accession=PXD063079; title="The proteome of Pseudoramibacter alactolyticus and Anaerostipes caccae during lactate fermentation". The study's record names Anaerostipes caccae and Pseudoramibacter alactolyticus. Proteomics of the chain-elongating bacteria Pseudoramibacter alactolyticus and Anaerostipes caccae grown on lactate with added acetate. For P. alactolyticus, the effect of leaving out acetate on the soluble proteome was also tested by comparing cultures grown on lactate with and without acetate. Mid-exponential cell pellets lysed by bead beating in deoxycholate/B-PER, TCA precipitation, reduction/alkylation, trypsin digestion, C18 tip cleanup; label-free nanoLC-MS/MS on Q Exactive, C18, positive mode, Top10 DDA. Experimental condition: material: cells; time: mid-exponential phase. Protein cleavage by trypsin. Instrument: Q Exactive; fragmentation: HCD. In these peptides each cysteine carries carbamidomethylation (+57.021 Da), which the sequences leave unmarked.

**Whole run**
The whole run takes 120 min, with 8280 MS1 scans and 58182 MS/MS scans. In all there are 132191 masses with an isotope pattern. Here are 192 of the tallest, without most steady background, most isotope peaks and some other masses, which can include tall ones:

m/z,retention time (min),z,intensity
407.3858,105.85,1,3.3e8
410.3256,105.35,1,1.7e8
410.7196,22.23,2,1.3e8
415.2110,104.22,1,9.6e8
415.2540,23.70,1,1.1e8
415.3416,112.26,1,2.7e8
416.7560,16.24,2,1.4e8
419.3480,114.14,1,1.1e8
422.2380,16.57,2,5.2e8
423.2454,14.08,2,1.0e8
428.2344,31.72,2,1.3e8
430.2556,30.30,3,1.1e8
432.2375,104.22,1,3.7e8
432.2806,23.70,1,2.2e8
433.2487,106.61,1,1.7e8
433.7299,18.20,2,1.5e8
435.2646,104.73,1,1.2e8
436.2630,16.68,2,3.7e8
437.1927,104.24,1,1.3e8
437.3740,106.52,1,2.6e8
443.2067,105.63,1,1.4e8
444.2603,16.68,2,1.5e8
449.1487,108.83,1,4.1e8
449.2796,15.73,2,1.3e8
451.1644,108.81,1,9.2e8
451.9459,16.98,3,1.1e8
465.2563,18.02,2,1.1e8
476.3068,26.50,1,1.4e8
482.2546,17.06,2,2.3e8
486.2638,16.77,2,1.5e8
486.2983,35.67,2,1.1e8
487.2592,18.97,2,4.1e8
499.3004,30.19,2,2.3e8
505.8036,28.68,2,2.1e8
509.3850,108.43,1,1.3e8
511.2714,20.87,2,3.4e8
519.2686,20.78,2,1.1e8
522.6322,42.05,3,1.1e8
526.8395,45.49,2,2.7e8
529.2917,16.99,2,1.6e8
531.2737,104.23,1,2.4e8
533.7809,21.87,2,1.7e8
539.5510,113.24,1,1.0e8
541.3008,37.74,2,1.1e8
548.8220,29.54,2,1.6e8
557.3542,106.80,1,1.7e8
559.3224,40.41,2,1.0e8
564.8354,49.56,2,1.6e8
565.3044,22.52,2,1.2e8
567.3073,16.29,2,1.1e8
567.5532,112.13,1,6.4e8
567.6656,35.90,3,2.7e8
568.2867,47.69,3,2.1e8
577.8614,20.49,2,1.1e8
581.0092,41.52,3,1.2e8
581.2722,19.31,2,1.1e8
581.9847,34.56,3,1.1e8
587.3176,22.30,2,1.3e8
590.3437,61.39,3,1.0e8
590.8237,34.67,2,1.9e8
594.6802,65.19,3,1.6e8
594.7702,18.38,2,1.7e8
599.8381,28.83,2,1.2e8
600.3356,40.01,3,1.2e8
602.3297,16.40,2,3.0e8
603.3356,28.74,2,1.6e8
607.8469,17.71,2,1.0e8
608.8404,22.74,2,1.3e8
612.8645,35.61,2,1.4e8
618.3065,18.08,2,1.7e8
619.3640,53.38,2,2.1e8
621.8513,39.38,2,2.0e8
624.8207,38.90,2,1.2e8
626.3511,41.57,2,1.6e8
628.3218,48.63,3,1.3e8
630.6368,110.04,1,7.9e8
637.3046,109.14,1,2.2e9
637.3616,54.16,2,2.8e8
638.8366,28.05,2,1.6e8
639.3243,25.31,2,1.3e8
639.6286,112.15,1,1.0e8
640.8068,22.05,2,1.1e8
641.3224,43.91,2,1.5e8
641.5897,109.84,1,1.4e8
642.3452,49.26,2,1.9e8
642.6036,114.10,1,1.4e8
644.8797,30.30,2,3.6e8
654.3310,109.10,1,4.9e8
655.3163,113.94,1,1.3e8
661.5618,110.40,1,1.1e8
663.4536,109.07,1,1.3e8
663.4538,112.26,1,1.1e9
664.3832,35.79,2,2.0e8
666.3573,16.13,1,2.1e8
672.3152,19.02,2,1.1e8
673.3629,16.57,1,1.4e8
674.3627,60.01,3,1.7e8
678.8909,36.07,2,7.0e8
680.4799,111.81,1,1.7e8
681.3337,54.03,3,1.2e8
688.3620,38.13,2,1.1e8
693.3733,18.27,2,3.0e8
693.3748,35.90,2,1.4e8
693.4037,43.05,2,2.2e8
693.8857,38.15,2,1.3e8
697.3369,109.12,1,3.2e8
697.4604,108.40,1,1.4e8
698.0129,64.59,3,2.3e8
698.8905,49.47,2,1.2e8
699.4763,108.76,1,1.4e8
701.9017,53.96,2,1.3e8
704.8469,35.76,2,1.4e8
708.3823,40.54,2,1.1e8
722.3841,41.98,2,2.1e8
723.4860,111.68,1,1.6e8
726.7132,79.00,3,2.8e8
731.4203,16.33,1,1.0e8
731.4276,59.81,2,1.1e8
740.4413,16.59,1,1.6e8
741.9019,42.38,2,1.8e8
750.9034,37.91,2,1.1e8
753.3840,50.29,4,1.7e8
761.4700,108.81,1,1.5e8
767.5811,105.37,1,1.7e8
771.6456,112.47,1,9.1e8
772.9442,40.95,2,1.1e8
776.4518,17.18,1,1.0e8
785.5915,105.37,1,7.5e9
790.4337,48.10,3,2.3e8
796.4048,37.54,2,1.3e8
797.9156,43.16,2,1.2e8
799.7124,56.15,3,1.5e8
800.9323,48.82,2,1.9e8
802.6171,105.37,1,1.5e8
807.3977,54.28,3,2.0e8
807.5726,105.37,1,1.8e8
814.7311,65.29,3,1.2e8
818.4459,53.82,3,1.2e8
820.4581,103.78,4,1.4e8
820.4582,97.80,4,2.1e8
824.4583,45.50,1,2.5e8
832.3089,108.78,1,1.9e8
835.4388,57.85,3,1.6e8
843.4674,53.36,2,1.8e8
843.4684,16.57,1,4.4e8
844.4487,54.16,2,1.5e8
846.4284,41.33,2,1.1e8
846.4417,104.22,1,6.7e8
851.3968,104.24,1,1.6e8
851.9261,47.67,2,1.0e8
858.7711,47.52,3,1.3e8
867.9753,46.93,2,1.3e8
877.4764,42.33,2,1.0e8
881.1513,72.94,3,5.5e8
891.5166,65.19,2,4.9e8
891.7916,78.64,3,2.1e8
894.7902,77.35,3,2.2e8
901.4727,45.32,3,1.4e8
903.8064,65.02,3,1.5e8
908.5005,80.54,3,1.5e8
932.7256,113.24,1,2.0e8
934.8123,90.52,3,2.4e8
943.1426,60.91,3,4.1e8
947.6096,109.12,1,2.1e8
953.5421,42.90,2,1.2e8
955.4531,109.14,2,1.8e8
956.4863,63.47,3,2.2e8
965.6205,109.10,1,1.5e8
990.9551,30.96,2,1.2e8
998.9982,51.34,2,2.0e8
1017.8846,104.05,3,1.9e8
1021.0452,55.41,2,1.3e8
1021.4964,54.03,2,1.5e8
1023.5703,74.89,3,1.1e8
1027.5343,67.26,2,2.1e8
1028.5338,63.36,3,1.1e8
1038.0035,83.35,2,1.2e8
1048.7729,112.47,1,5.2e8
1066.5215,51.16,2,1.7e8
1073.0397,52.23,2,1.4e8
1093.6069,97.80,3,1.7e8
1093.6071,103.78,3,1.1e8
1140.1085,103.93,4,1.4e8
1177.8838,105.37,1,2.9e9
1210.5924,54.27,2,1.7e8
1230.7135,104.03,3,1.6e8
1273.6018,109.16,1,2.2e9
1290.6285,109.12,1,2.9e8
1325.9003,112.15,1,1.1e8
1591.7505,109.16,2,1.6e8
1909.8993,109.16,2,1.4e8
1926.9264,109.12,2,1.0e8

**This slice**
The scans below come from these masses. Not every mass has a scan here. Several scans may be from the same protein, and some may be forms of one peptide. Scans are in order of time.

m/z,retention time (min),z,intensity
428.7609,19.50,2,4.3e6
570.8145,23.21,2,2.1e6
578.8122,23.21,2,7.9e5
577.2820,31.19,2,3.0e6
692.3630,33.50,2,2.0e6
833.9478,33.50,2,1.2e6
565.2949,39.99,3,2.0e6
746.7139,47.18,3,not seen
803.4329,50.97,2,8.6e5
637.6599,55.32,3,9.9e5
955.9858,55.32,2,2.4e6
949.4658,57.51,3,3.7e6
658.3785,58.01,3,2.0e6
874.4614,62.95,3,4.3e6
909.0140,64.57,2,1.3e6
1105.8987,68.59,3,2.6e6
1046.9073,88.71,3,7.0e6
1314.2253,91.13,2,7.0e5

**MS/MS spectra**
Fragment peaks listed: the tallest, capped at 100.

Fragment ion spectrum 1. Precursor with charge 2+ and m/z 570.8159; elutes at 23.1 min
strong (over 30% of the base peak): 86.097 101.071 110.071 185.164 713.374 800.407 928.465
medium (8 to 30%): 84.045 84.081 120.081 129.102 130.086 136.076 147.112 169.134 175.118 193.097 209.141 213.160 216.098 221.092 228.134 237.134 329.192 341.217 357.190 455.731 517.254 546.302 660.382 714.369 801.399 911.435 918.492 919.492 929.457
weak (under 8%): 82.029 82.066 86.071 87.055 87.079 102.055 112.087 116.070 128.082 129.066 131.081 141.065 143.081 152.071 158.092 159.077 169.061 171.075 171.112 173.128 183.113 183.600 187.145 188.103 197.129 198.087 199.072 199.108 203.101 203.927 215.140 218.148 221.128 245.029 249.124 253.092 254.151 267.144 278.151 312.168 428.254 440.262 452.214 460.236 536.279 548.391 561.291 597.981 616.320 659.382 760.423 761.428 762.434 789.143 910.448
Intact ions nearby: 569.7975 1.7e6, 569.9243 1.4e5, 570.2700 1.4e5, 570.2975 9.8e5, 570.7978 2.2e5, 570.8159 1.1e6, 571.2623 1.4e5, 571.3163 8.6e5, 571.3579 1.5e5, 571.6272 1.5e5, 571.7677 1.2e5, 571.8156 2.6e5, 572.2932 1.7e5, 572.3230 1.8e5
Fragment ions:
175.118  y1
329.192  y3
460.236  y4
517.254  y5
616.320  y6
713.374  y7
357.190  y7^2+
800.407  y8
928.465  y9
213.160  b2
341.217  b3
428.254  b4
158.092  y1-NH3
312.168  y3-NH3
910.448  y9-H2O
911.435  y9-NH3
455.731  y9-H2O^2+
185.164  a2
169.134  internal PV-CO
188.103  internal QS-CO
197.129  internal PV
198.087  internal QS-H2O
216.098  internal QS
228.134  internal VQ
254.151  internal PVG
84.045  immonium Q-NH3
86.097  immonium L/I
101.071  immonium Q
112.087  immonium R-NH3
ID: IVQSPVGMPGR, near certain
From: Probable nitronate monooxygenase (HMP0721_1893, E6MIQ8)

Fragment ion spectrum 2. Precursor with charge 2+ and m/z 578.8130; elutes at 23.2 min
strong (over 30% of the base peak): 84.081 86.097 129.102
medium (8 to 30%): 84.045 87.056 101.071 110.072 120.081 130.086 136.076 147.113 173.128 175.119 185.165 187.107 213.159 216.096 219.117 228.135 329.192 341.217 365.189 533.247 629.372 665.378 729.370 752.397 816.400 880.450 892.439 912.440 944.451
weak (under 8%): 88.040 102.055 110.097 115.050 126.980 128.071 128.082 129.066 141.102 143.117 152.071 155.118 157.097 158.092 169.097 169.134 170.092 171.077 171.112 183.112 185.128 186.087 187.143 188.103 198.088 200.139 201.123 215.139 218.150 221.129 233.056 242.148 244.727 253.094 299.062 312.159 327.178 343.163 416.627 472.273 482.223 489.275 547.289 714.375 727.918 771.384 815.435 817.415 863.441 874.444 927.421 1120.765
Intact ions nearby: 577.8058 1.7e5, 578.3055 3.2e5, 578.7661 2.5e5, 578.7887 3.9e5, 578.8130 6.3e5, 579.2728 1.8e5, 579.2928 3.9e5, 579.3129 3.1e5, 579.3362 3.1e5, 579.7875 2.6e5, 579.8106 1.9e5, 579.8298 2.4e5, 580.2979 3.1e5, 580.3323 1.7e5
Against scan 1, this peptide measures about 15.99 Da heavier. The peaks in common include scan 1's b2, b3, y1 and y3. Moved by the same mass, divided by the ion's charge: scan 1's y5 to 533.247, y7 to 729.370, y7^2+ to 365.189, y8 to 816.400, y9 to 944.451.
Fragment ions:
175.119  y1
329.192  y3
533.247  y5
729.370  y7
365.189  y7^2+
816.400  y8
944.451  y9
213.159  b2
341.217  b3
158.092  y1-NH3
185.165  a2
84.045  immonium Q-NH3
86.097  immonium L/I
101.071  immonium Q
ID: IVQSPVGM[Oxidation]PGR, near certain
From: Probable nitronate monooxygenase (HMP0721_1893, E6MIQ8)

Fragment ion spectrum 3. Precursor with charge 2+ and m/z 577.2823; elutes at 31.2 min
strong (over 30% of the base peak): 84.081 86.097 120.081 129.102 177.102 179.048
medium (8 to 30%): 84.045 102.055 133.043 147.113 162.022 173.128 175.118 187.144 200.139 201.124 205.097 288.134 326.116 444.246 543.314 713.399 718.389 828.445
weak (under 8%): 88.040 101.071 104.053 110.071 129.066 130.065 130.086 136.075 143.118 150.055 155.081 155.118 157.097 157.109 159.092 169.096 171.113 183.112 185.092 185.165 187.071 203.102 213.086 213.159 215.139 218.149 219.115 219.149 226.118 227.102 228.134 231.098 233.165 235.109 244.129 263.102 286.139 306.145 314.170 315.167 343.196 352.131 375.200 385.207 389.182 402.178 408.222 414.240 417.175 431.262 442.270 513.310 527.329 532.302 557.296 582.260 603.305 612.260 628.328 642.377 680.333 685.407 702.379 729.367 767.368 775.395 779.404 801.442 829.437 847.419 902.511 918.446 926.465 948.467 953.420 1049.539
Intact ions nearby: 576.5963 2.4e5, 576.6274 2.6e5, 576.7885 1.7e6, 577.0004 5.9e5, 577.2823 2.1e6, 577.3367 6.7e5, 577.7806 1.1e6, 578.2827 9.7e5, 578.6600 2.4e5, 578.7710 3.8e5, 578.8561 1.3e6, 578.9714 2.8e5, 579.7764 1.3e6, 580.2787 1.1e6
Fragment ions:
179.048  y1
326.116  y2
201.124  b2
444.246  b4
543.314  b5
642.377  b6
828.445  b8
183.112  b2-H2O
173.128  a2
286.139  internal VAD
314.170  internal DVV
343.196  internal VKD
385.207  internal DVVA
84.081  immonium K-NH3
88.040  immonium D
120.081  immonium F
133.043  immonium C(cam)
ID: TVKDVVADFC, near certain
From: Probable nitronate monooxygenase (HMP0721_1893, E6MIQ8)

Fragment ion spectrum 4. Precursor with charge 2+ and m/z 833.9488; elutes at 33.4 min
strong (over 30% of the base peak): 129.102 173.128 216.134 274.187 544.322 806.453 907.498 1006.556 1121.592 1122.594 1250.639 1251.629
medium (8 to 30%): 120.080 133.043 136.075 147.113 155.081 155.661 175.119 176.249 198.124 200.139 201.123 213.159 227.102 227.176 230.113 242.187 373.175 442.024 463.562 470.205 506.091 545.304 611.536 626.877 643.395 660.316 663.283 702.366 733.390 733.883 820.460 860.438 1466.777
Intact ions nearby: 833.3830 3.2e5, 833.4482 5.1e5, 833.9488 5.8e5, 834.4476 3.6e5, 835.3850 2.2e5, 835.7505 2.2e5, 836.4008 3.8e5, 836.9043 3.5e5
Fragment ions:
175.119  y1
544.322  y5
643.395  y6
806.453  y7
907.498  y8
1006.556  y9
1121.592  y10
1250.639  y11
733.390  y13^2+
201.123  b2
660.316  b6
860.438  b8
702.366  b13-NH3^2+
173.128  a2
198.124  internal SK-H2O
216.134  internal SK
136.075  immonium Y
1122.594  y10 13C
ID: SISKEDVTYVANLAR selected as M+1, near certain
From: Aspartyl/glutamyl-tRNA(Asn/Gln) amidotransferase subunit C (gatC, E6MEU1)

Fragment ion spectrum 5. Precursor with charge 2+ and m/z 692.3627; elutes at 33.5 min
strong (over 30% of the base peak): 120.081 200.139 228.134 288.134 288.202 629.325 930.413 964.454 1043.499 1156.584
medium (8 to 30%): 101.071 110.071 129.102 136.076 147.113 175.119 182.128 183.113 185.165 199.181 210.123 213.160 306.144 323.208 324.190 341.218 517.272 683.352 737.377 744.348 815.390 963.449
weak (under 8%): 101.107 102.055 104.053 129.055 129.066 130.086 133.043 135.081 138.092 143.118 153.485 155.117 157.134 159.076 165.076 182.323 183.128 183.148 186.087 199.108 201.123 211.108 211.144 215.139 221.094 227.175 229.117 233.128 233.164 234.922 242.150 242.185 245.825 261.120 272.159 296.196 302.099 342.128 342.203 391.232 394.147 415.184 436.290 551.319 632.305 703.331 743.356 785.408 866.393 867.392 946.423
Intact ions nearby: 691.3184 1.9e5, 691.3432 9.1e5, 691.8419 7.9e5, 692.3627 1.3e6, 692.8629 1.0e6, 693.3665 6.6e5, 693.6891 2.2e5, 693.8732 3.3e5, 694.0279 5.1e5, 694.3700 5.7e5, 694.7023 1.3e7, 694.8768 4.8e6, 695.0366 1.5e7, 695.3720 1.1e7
Fragment ions:
175.119  y1
288.202  y2
629.325  y5
744.348  y6
815.390  y7
930.413  y8
1043.499  y9
1156.584  y10
228.134  b2
341.218  b3
210.123  b2-H2O
211.108  b2-NH3
323.208  b3-H2O
324.190  b3-NH3
436.290  b4-H2O
551.319  b5-H2O
737.377  b7-H2O
964.454  b9-NH3
101.071  a1
200.139  a2
683.352  precursor-H2O^2+
185.165  internal VL-CO
199.181  internal LI-CO
201.123  internal ID-CO
213.160  internal VL
227.175  internal LI
229.117  internal ID
302.099  internal DAD
342.128  internal DPE
342.203  internal LID
415.184  internal IDAD
102.055  immonium E
ID: QVLIDADPEDIR, near certain
From: Probable nitronate monooxygenase (HMP0721_1893, E6MIQ8)

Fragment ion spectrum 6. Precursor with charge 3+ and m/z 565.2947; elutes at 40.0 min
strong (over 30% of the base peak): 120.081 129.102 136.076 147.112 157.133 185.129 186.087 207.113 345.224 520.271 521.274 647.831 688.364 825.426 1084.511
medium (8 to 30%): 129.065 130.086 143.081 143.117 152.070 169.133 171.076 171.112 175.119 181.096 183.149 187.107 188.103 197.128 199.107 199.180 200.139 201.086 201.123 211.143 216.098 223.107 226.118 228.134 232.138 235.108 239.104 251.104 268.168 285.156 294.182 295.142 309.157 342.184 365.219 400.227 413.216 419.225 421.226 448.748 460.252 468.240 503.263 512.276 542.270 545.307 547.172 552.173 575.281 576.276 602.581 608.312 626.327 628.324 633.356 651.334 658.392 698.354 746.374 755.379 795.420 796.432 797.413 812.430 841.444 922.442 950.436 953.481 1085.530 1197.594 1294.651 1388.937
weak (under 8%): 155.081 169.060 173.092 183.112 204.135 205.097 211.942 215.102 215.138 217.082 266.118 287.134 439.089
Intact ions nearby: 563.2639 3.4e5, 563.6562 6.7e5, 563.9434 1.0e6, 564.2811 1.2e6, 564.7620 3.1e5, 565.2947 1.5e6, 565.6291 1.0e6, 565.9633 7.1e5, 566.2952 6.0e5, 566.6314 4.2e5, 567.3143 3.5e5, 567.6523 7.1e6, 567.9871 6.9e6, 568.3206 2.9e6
Fragment ions:
175.119  y1
232.138  y2
345.224  y3
460.252  y4
575.281  y5
688.364  y6
825.426  y7
413.216  y7^2+
953.481  y8
1084.511  y9
1197.594  y10
1294.651  y11
647.831  y11^2+
698.354  y12^2+
755.379  y13^2+
185.129  b2
400.227  b4
468.240  y8-H2O^2+
746.374  y13-H2O^2+
157.133  a2
342.184  internal PLM
ID: ALNTPLMQHLDDIGR, near certain
From: Probable nitronate monooxygenase (HMP0721_1893, E6MIQ8)

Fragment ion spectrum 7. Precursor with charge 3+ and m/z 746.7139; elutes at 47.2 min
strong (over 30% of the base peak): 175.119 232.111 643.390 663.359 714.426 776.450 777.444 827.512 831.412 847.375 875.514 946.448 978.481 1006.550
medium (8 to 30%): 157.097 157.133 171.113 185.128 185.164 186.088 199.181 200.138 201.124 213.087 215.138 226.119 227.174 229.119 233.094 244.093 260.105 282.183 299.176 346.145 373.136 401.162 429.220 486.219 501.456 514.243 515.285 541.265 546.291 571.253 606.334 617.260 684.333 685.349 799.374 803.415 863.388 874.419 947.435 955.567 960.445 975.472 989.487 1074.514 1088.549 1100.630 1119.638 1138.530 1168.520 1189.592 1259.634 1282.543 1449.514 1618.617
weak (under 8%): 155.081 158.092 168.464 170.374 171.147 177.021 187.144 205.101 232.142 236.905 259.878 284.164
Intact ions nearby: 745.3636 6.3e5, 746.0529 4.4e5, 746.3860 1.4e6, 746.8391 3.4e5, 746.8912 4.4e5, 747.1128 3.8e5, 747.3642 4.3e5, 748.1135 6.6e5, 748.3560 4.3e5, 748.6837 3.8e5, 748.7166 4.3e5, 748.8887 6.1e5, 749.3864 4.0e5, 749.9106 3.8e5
Fragment ions:
175.119  y1
643.390  y6
714.426  y7
827.512  y8
955.567  y9
1259.634  y12
514.243  b5
571.253  b6
684.333  b7
831.412  b8
978.481  b9
1138.530  b10
1282.543  b12
975.472  b19^2+
158.092  y1-NH3
874.419  b17-NH3^2+
803.415  a8
244.093  internal DAG
ID: GNRDAGLFFCGSQIAGLQGIR selected as M+1, near certain
From: Probable nitronate monooxygenase (HMP0721_1893, E6MIQ8)

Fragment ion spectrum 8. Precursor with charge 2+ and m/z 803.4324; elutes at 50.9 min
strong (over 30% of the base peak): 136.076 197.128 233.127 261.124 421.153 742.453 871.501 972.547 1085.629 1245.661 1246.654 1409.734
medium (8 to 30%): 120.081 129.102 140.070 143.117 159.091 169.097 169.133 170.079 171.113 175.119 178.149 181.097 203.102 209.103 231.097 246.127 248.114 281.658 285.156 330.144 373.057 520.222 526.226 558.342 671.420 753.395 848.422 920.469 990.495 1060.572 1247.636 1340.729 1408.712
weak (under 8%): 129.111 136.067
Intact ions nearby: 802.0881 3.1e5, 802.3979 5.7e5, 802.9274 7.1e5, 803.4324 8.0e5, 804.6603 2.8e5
Fragment ions:
175.119  y1
558.342  y5
671.420  y6
742.453  y7
871.501  y8
972.547  y9
1085.629  y10
1245.661  y11
1408.712  y12
753.395  y13^2+
197.128  b2
520.222  b4
169.133  a2
203.102  internal TE-CO
231.097  internal TE
233.127  internal PY-CO
261.124  internal PY
421.153  internal PYC
136.076  immonium Y
1246.654  y11 13C
ID: VPYCITEALIQAAR selected as M+1, near certain
From: Probable nitronate monooxygenase (HMP0721_1893, E6MIQ8)

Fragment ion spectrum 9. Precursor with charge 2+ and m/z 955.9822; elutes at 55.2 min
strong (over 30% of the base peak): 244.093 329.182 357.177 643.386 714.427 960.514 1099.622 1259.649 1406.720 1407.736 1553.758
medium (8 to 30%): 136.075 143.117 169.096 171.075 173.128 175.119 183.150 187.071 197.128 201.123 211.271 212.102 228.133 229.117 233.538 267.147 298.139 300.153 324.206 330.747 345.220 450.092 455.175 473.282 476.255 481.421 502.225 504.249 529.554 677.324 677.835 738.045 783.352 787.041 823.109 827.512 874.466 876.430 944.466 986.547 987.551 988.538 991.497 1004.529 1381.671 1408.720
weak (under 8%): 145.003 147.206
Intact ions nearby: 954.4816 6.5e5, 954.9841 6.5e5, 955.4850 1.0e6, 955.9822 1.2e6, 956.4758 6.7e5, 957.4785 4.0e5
Fragment ions:
175.119  y1
345.220  y3
473.282  y4
643.386  y6
714.427  y7
827.512  y8
1099.622  y11
1259.649  y12
1406.720  y13
187.071  b2
244.093  b3
357.177  b4
504.249  b5
329.182  a4
455.175  internal FFC
ID: DAGLFFCGSQIAGLQGIR selected as M+1, near certain
From: Probable nitronate monooxygenase (HMP0721_1893, E6MIQ8)

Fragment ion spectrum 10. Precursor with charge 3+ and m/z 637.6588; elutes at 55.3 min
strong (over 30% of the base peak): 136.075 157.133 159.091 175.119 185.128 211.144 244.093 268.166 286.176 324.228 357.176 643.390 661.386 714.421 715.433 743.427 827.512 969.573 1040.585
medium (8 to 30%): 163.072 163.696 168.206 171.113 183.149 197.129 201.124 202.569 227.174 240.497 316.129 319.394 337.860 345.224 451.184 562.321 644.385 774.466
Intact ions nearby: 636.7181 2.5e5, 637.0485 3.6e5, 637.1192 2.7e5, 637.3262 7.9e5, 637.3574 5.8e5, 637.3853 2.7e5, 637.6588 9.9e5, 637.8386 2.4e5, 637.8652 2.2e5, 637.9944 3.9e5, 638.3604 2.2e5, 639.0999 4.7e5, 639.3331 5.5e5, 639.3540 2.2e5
Fragment ions:
175.119  y1
345.224  y3
643.390  y6
714.421  y7
827.512  y8
244.093  b3
357.176  b4
ID: DAGLFFCGSQIAGLQGIR selected as M+1, very likely
From: Probable nitronate monooxygenase (HMP0721_1893, E6MIQ8)

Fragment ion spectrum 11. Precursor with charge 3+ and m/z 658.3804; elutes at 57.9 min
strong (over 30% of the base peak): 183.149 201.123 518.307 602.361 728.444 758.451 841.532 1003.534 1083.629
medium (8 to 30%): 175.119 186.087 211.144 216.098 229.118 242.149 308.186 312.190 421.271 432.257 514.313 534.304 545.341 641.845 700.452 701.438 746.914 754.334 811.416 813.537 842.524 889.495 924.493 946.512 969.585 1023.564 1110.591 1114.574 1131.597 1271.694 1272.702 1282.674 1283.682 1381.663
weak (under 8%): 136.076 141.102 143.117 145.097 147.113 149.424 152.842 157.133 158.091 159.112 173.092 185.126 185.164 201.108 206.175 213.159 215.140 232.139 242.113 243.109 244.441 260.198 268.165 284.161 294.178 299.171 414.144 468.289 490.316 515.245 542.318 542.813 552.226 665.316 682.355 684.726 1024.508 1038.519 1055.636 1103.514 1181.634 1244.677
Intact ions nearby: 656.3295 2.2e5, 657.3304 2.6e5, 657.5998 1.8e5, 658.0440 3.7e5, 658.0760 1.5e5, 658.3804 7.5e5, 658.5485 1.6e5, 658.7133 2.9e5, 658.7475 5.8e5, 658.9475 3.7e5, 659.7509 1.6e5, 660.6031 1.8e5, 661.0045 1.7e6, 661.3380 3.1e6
Fragment ions:
175.119  y1
232.139  y2
432.257  y4
545.341  y5
602.361  y6
701.438  y7
758.451  y8
889.495  y9
946.512  y10
1003.534  y11
1131.597  y12
1244.677  y13
518.307  b4
308.186  b5^2+
728.444  b6
841.532  b7
421.271  b7^2+
969.585  b8
1083.629  b10
542.318  b10^2+
1271.694  b12
158.091  y1-NH3
1114.574  y12-NH3
490.316  a4
700.452  a6
813.537  a7
1055.636  a10
183.149  internal PL-CO
186.087  internal QG
201.123  internal IS
211.144  internal PL
215.140  internal LT
242.149  internal LQ
243.109  internal QGG
299.171  internal LQG
1272.702  b12 13C
ID: RLTFPLLQGGMGVGISLGR selected as M+1, near certain
From: Probable nitronate monooxygenase (HMP0721_1893, E6MIQ8)

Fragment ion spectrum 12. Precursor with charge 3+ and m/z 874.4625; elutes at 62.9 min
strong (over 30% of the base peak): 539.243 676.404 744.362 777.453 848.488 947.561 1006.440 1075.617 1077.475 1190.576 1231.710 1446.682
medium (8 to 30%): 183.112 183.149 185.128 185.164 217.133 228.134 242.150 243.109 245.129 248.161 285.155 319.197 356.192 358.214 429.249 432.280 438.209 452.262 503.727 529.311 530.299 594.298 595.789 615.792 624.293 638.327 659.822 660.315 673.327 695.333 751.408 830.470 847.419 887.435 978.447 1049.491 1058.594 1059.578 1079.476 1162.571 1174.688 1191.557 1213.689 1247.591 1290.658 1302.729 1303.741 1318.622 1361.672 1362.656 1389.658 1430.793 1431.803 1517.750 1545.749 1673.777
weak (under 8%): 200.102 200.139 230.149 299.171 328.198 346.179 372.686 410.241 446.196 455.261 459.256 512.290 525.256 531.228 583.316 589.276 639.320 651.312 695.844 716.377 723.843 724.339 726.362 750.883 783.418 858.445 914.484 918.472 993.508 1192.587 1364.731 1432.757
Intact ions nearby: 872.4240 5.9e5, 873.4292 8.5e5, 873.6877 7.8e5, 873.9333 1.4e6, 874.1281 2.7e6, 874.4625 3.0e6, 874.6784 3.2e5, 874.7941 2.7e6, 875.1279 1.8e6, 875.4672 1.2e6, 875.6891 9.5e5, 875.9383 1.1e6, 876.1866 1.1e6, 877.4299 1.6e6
Fragment ions:
248.161  y2
319.197  y3
432.280  y4
676.404  y6
777.453  y7
848.488  y8
947.561  y9
1075.617  y10
1174.688  y11
1231.710  y12
1302.729  y13
1430.793  y15
446.196  b4
673.327  b6
744.362  b7
372.686  b7^2+
438.209  b8^2+
1006.440  b9
503.727  b9^2+
1077.475  b10
539.243  b10^2+
1190.576  b11
595.789  b11^2+
1247.591  b12
624.293  b12^2+
1318.622  b13
659.822  b13^2+
1389.658  b14
695.333  b14^2+
1446.682  b15
723.843  b15^2+
1545.749  b16
1673.777  b17
230.149  y2-H2O
830.470  y8-H2O
1058.594  y10-NH3
529.311  y10-H2O^2+
1213.689  y12-H2O
726.362  b7-H2O
615.792  b12-NH3^2+
651.312  b13-NH3^2+
978.447  a9
1049.491  a10
1162.571  a11
1361.672  a14
1517.750  a16
185.128  internal AL
200.102  internal GAA
200.139  internal LN-CO
217.133  internal PF-CO
228.134  internal LN
242.150  internal ALG
245.129  internal PF
285.155  internal GVQ
299.171  internal LNA
346.179  internal TPF
356.192  internal AGVQ
358.214  internal PFI
429.249  internal PFIA
530.299  internal PFIAT
724.339  b15^2+ 13C
1303.741  y13 13C
1431.803  y15 13C
ID: SRSDLNAMMALGAAGVQVATPFIATK selected as M+1, near certain
From: Probable nitronate monooxygenase (HMP0721_1893, E6MIQ8)

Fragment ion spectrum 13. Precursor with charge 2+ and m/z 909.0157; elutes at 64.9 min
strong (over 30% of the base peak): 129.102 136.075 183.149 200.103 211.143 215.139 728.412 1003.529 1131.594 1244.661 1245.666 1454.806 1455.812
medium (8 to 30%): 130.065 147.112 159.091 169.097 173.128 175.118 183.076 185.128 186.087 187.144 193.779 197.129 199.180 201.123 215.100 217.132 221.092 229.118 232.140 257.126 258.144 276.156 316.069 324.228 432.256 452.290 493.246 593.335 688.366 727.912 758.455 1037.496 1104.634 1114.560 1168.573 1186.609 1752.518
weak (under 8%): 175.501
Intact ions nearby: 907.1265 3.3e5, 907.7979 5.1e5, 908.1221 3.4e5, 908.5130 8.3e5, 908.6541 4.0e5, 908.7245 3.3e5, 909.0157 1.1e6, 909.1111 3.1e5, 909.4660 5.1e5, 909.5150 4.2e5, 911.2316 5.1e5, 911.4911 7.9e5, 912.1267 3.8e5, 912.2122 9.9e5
Fragment ions:
175.118  y1
232.140  y2
432.256  y4
758.455  y8
1003.529  y11
1131.594  y12
1244.661  y13
1454.806  y15
727.912  y15^2+
215.139  b2
1114.560  y12-NH3
197.129  b2-H2O
187.144  a2
258.144  internal GIS
324.228  internal PLL
728.412  y15^2+ 13C
1245.666  y13 13C
1455.812  y15 13C
ID: LTFPLLQGGMGVGISLGR selected as M+1, near certain
From: Probable nitronate monooxygenase (HMP0721_1893, E6MIQ8)

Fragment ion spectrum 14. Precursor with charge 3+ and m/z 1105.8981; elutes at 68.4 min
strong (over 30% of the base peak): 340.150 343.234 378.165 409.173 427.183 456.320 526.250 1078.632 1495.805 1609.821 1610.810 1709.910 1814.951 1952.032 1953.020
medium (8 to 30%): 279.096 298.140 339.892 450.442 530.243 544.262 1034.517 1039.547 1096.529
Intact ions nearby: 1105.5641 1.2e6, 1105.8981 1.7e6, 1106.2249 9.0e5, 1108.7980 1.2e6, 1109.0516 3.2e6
Fragment ions:
343.234  y3
456.320  y4
1078.632  y10
1609.821  y15
1952.032  y18
544.262  b5
1034.517  b9
340.150  b3-H2O
427.183  b4-H2O
526.250  b5-H2O
279.096  internal DY
378.165  internal DYV
1953.020  y18 13C
ID: ELDSVLDYVNTLNEVDTTDVAATEHILPVK selected as M+2, toss-up
From: Aspartyl/glutamyl-tRNA(Asn/Gln) amidotransferase subunit C (gatC, E6MEU1), if the peptide is right

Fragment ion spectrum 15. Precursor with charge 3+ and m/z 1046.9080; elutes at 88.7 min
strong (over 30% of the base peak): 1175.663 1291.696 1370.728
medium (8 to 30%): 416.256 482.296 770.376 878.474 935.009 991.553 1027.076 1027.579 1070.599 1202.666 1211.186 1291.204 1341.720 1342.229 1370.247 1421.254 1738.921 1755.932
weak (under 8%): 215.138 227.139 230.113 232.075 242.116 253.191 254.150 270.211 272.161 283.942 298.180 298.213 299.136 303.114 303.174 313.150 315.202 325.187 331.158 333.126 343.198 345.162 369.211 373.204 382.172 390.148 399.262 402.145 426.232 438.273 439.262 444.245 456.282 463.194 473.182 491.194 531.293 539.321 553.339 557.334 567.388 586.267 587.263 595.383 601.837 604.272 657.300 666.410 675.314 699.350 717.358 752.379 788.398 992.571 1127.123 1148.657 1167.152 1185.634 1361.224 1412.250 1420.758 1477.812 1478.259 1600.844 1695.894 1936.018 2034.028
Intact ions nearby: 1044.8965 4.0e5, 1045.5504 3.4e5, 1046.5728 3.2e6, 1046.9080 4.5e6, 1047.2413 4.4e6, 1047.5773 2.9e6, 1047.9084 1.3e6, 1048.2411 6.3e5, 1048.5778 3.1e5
Fragment ions:
303.174  y3
416.256  y4
531.293  y5
1202.666  y11
601.837  y11^2+
1755.932  y16
878.474  y16^2+
935.009  y17^2+
991.553  y18^2+
1027.076  y19^2+
1070.599  y20^2+
1127.123  y21^2+
1175.663  y22^2+
1211.186  y23^2+
1291.204  y24^2+
1341.720  y25^2+
1370.247  y26^2+
1420.758  y27^2+
298.213  b3
399.262  b4
456.282  b5
557.334  b6
717.358  b7
788.398  b8
1936.018  b19
1185.634  y11-NH3
1738.921  y16-NH3
1167.152  y22-NH3^2+
1361.224  y26-H2O^2+
1412.250  y27-NH3^2+
438.273  b5-H2O
539.321  b6-H2O
699.350  b7-H2O
770.376  b8-H2O
215.138  internal LT
232.075  internal CA
254.150  internal LTG-H2O
272.161  internal LTG
333.126  internal TCA
369.211  internal APLS
482.296  internal PLSAL
595.383  internal PLSALI
1027.579  y19^2+ 13C
1291.696  y24^2+ 13C
1342.229  y25^2+ 13C
1421.254  y27^2+ 13C
ID: ALLTGTCAPLSALIPEVIDALAPYRDLAGR selected as M+1, near certain
From: Probable nitronate monooxygenase (HMP0721_1893, E6MIQ8)

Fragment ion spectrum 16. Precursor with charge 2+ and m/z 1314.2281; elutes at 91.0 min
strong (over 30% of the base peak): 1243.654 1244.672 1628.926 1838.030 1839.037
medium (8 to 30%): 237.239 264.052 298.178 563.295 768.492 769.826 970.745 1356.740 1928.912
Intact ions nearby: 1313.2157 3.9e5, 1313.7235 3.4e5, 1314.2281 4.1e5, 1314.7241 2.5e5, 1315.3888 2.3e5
Fragment ions:
1243.654  y11
1356.740  y12
1838.030  y17
298.178  internal PLS
1839.037  y17 13C
ID: ALLTGTCAPLSALIPEVIDALAPYR selected as M+2, toss-up
From: Probable nitronate monooxygenase (HMP0721_1893, E6MIQ8), if the peptide is right

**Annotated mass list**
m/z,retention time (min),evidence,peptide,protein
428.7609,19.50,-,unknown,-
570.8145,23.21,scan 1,IVQSPVGMPGR,Probable nitronate monooxygenase (E6MIQ8)
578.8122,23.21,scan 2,IVQSPVGM[Oxidation]PGR,Probable nitronate monooxygenase (E6MIQ8)
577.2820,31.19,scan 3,TVKDVVADFC,Probable nitronate monooxygenase (E6MIQ8)
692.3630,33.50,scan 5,QVLIDADPEDIR,Probable nitronate monooxygenase (E6MIQ8)
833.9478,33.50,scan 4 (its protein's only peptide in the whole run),SISKEDVTYVANLAR selected as M+1,gatC (rests on one peptide)
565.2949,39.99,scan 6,ALNTPLMQHLDDIGR,Probable nitronate monooxygenase (E6MIQ8)
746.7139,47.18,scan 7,GNRDAGLFFCGSQIAGLQGIR selected as M+1,Probable nitronate monooxygenase (E6MIQ8)
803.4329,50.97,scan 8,VPYCITEALIQAAR selected as M+1,Probable nitronate monooxygenase (E6MIQ8)
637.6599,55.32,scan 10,DAGLFFCGSQIAGLQGIR selected as M+1,Probable nitronate monooxygenase (E6MIQ8)
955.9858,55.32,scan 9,DAGLFFCGSQIAGLQGIR selected as M+1,Probable nitronate monooxygenase (E6MIQ8)
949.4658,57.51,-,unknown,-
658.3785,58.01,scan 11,RLTFPLLQGGMGVGISLGR selected as M+1,Probable nitronate monooxygenase (E6MIQ8)
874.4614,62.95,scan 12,SRSDLNAMMALGAAGVQVATPFIATK selected as M+1,Probable nitronate monooxygenase (E6MIQ8)
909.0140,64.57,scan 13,LTFPLLQGGMGVGISLGR selected as M+1,Probable nitronate monooxygenase (E6MIQ8)
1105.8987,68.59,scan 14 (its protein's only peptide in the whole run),ELDSVLDYVNTLNEVDTTDVAATEHILPVK selected as M+2 (uncertain),"gatC, if the peptide is right (rests on one peptide)"
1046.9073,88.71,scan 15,ALLTGTCAPLSALIPEVIDALAPYRDLAGR selected as M+1,Probable nitronate monooxygenase (E6MIQ8)
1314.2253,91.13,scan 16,ALLTGTCAPLSALIPEVIDALAPYR selected as M+2 (uncertain),"Probable nitronate monooxygenase (E6MIQ8), if the peptide is right"

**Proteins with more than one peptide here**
- Scans 1, 2, 3, 5, 6, 7, 8, 9, 10, 11, 12, 13 and 15: 11 peptides of Probable nitronate monooxygenase (HMP0721_1893, E6MIQ8). These scans cover residues 13-31, 178-207, 219-244, 254-291 and 309-353 of its 353 residues. Scan 16 may belong here too.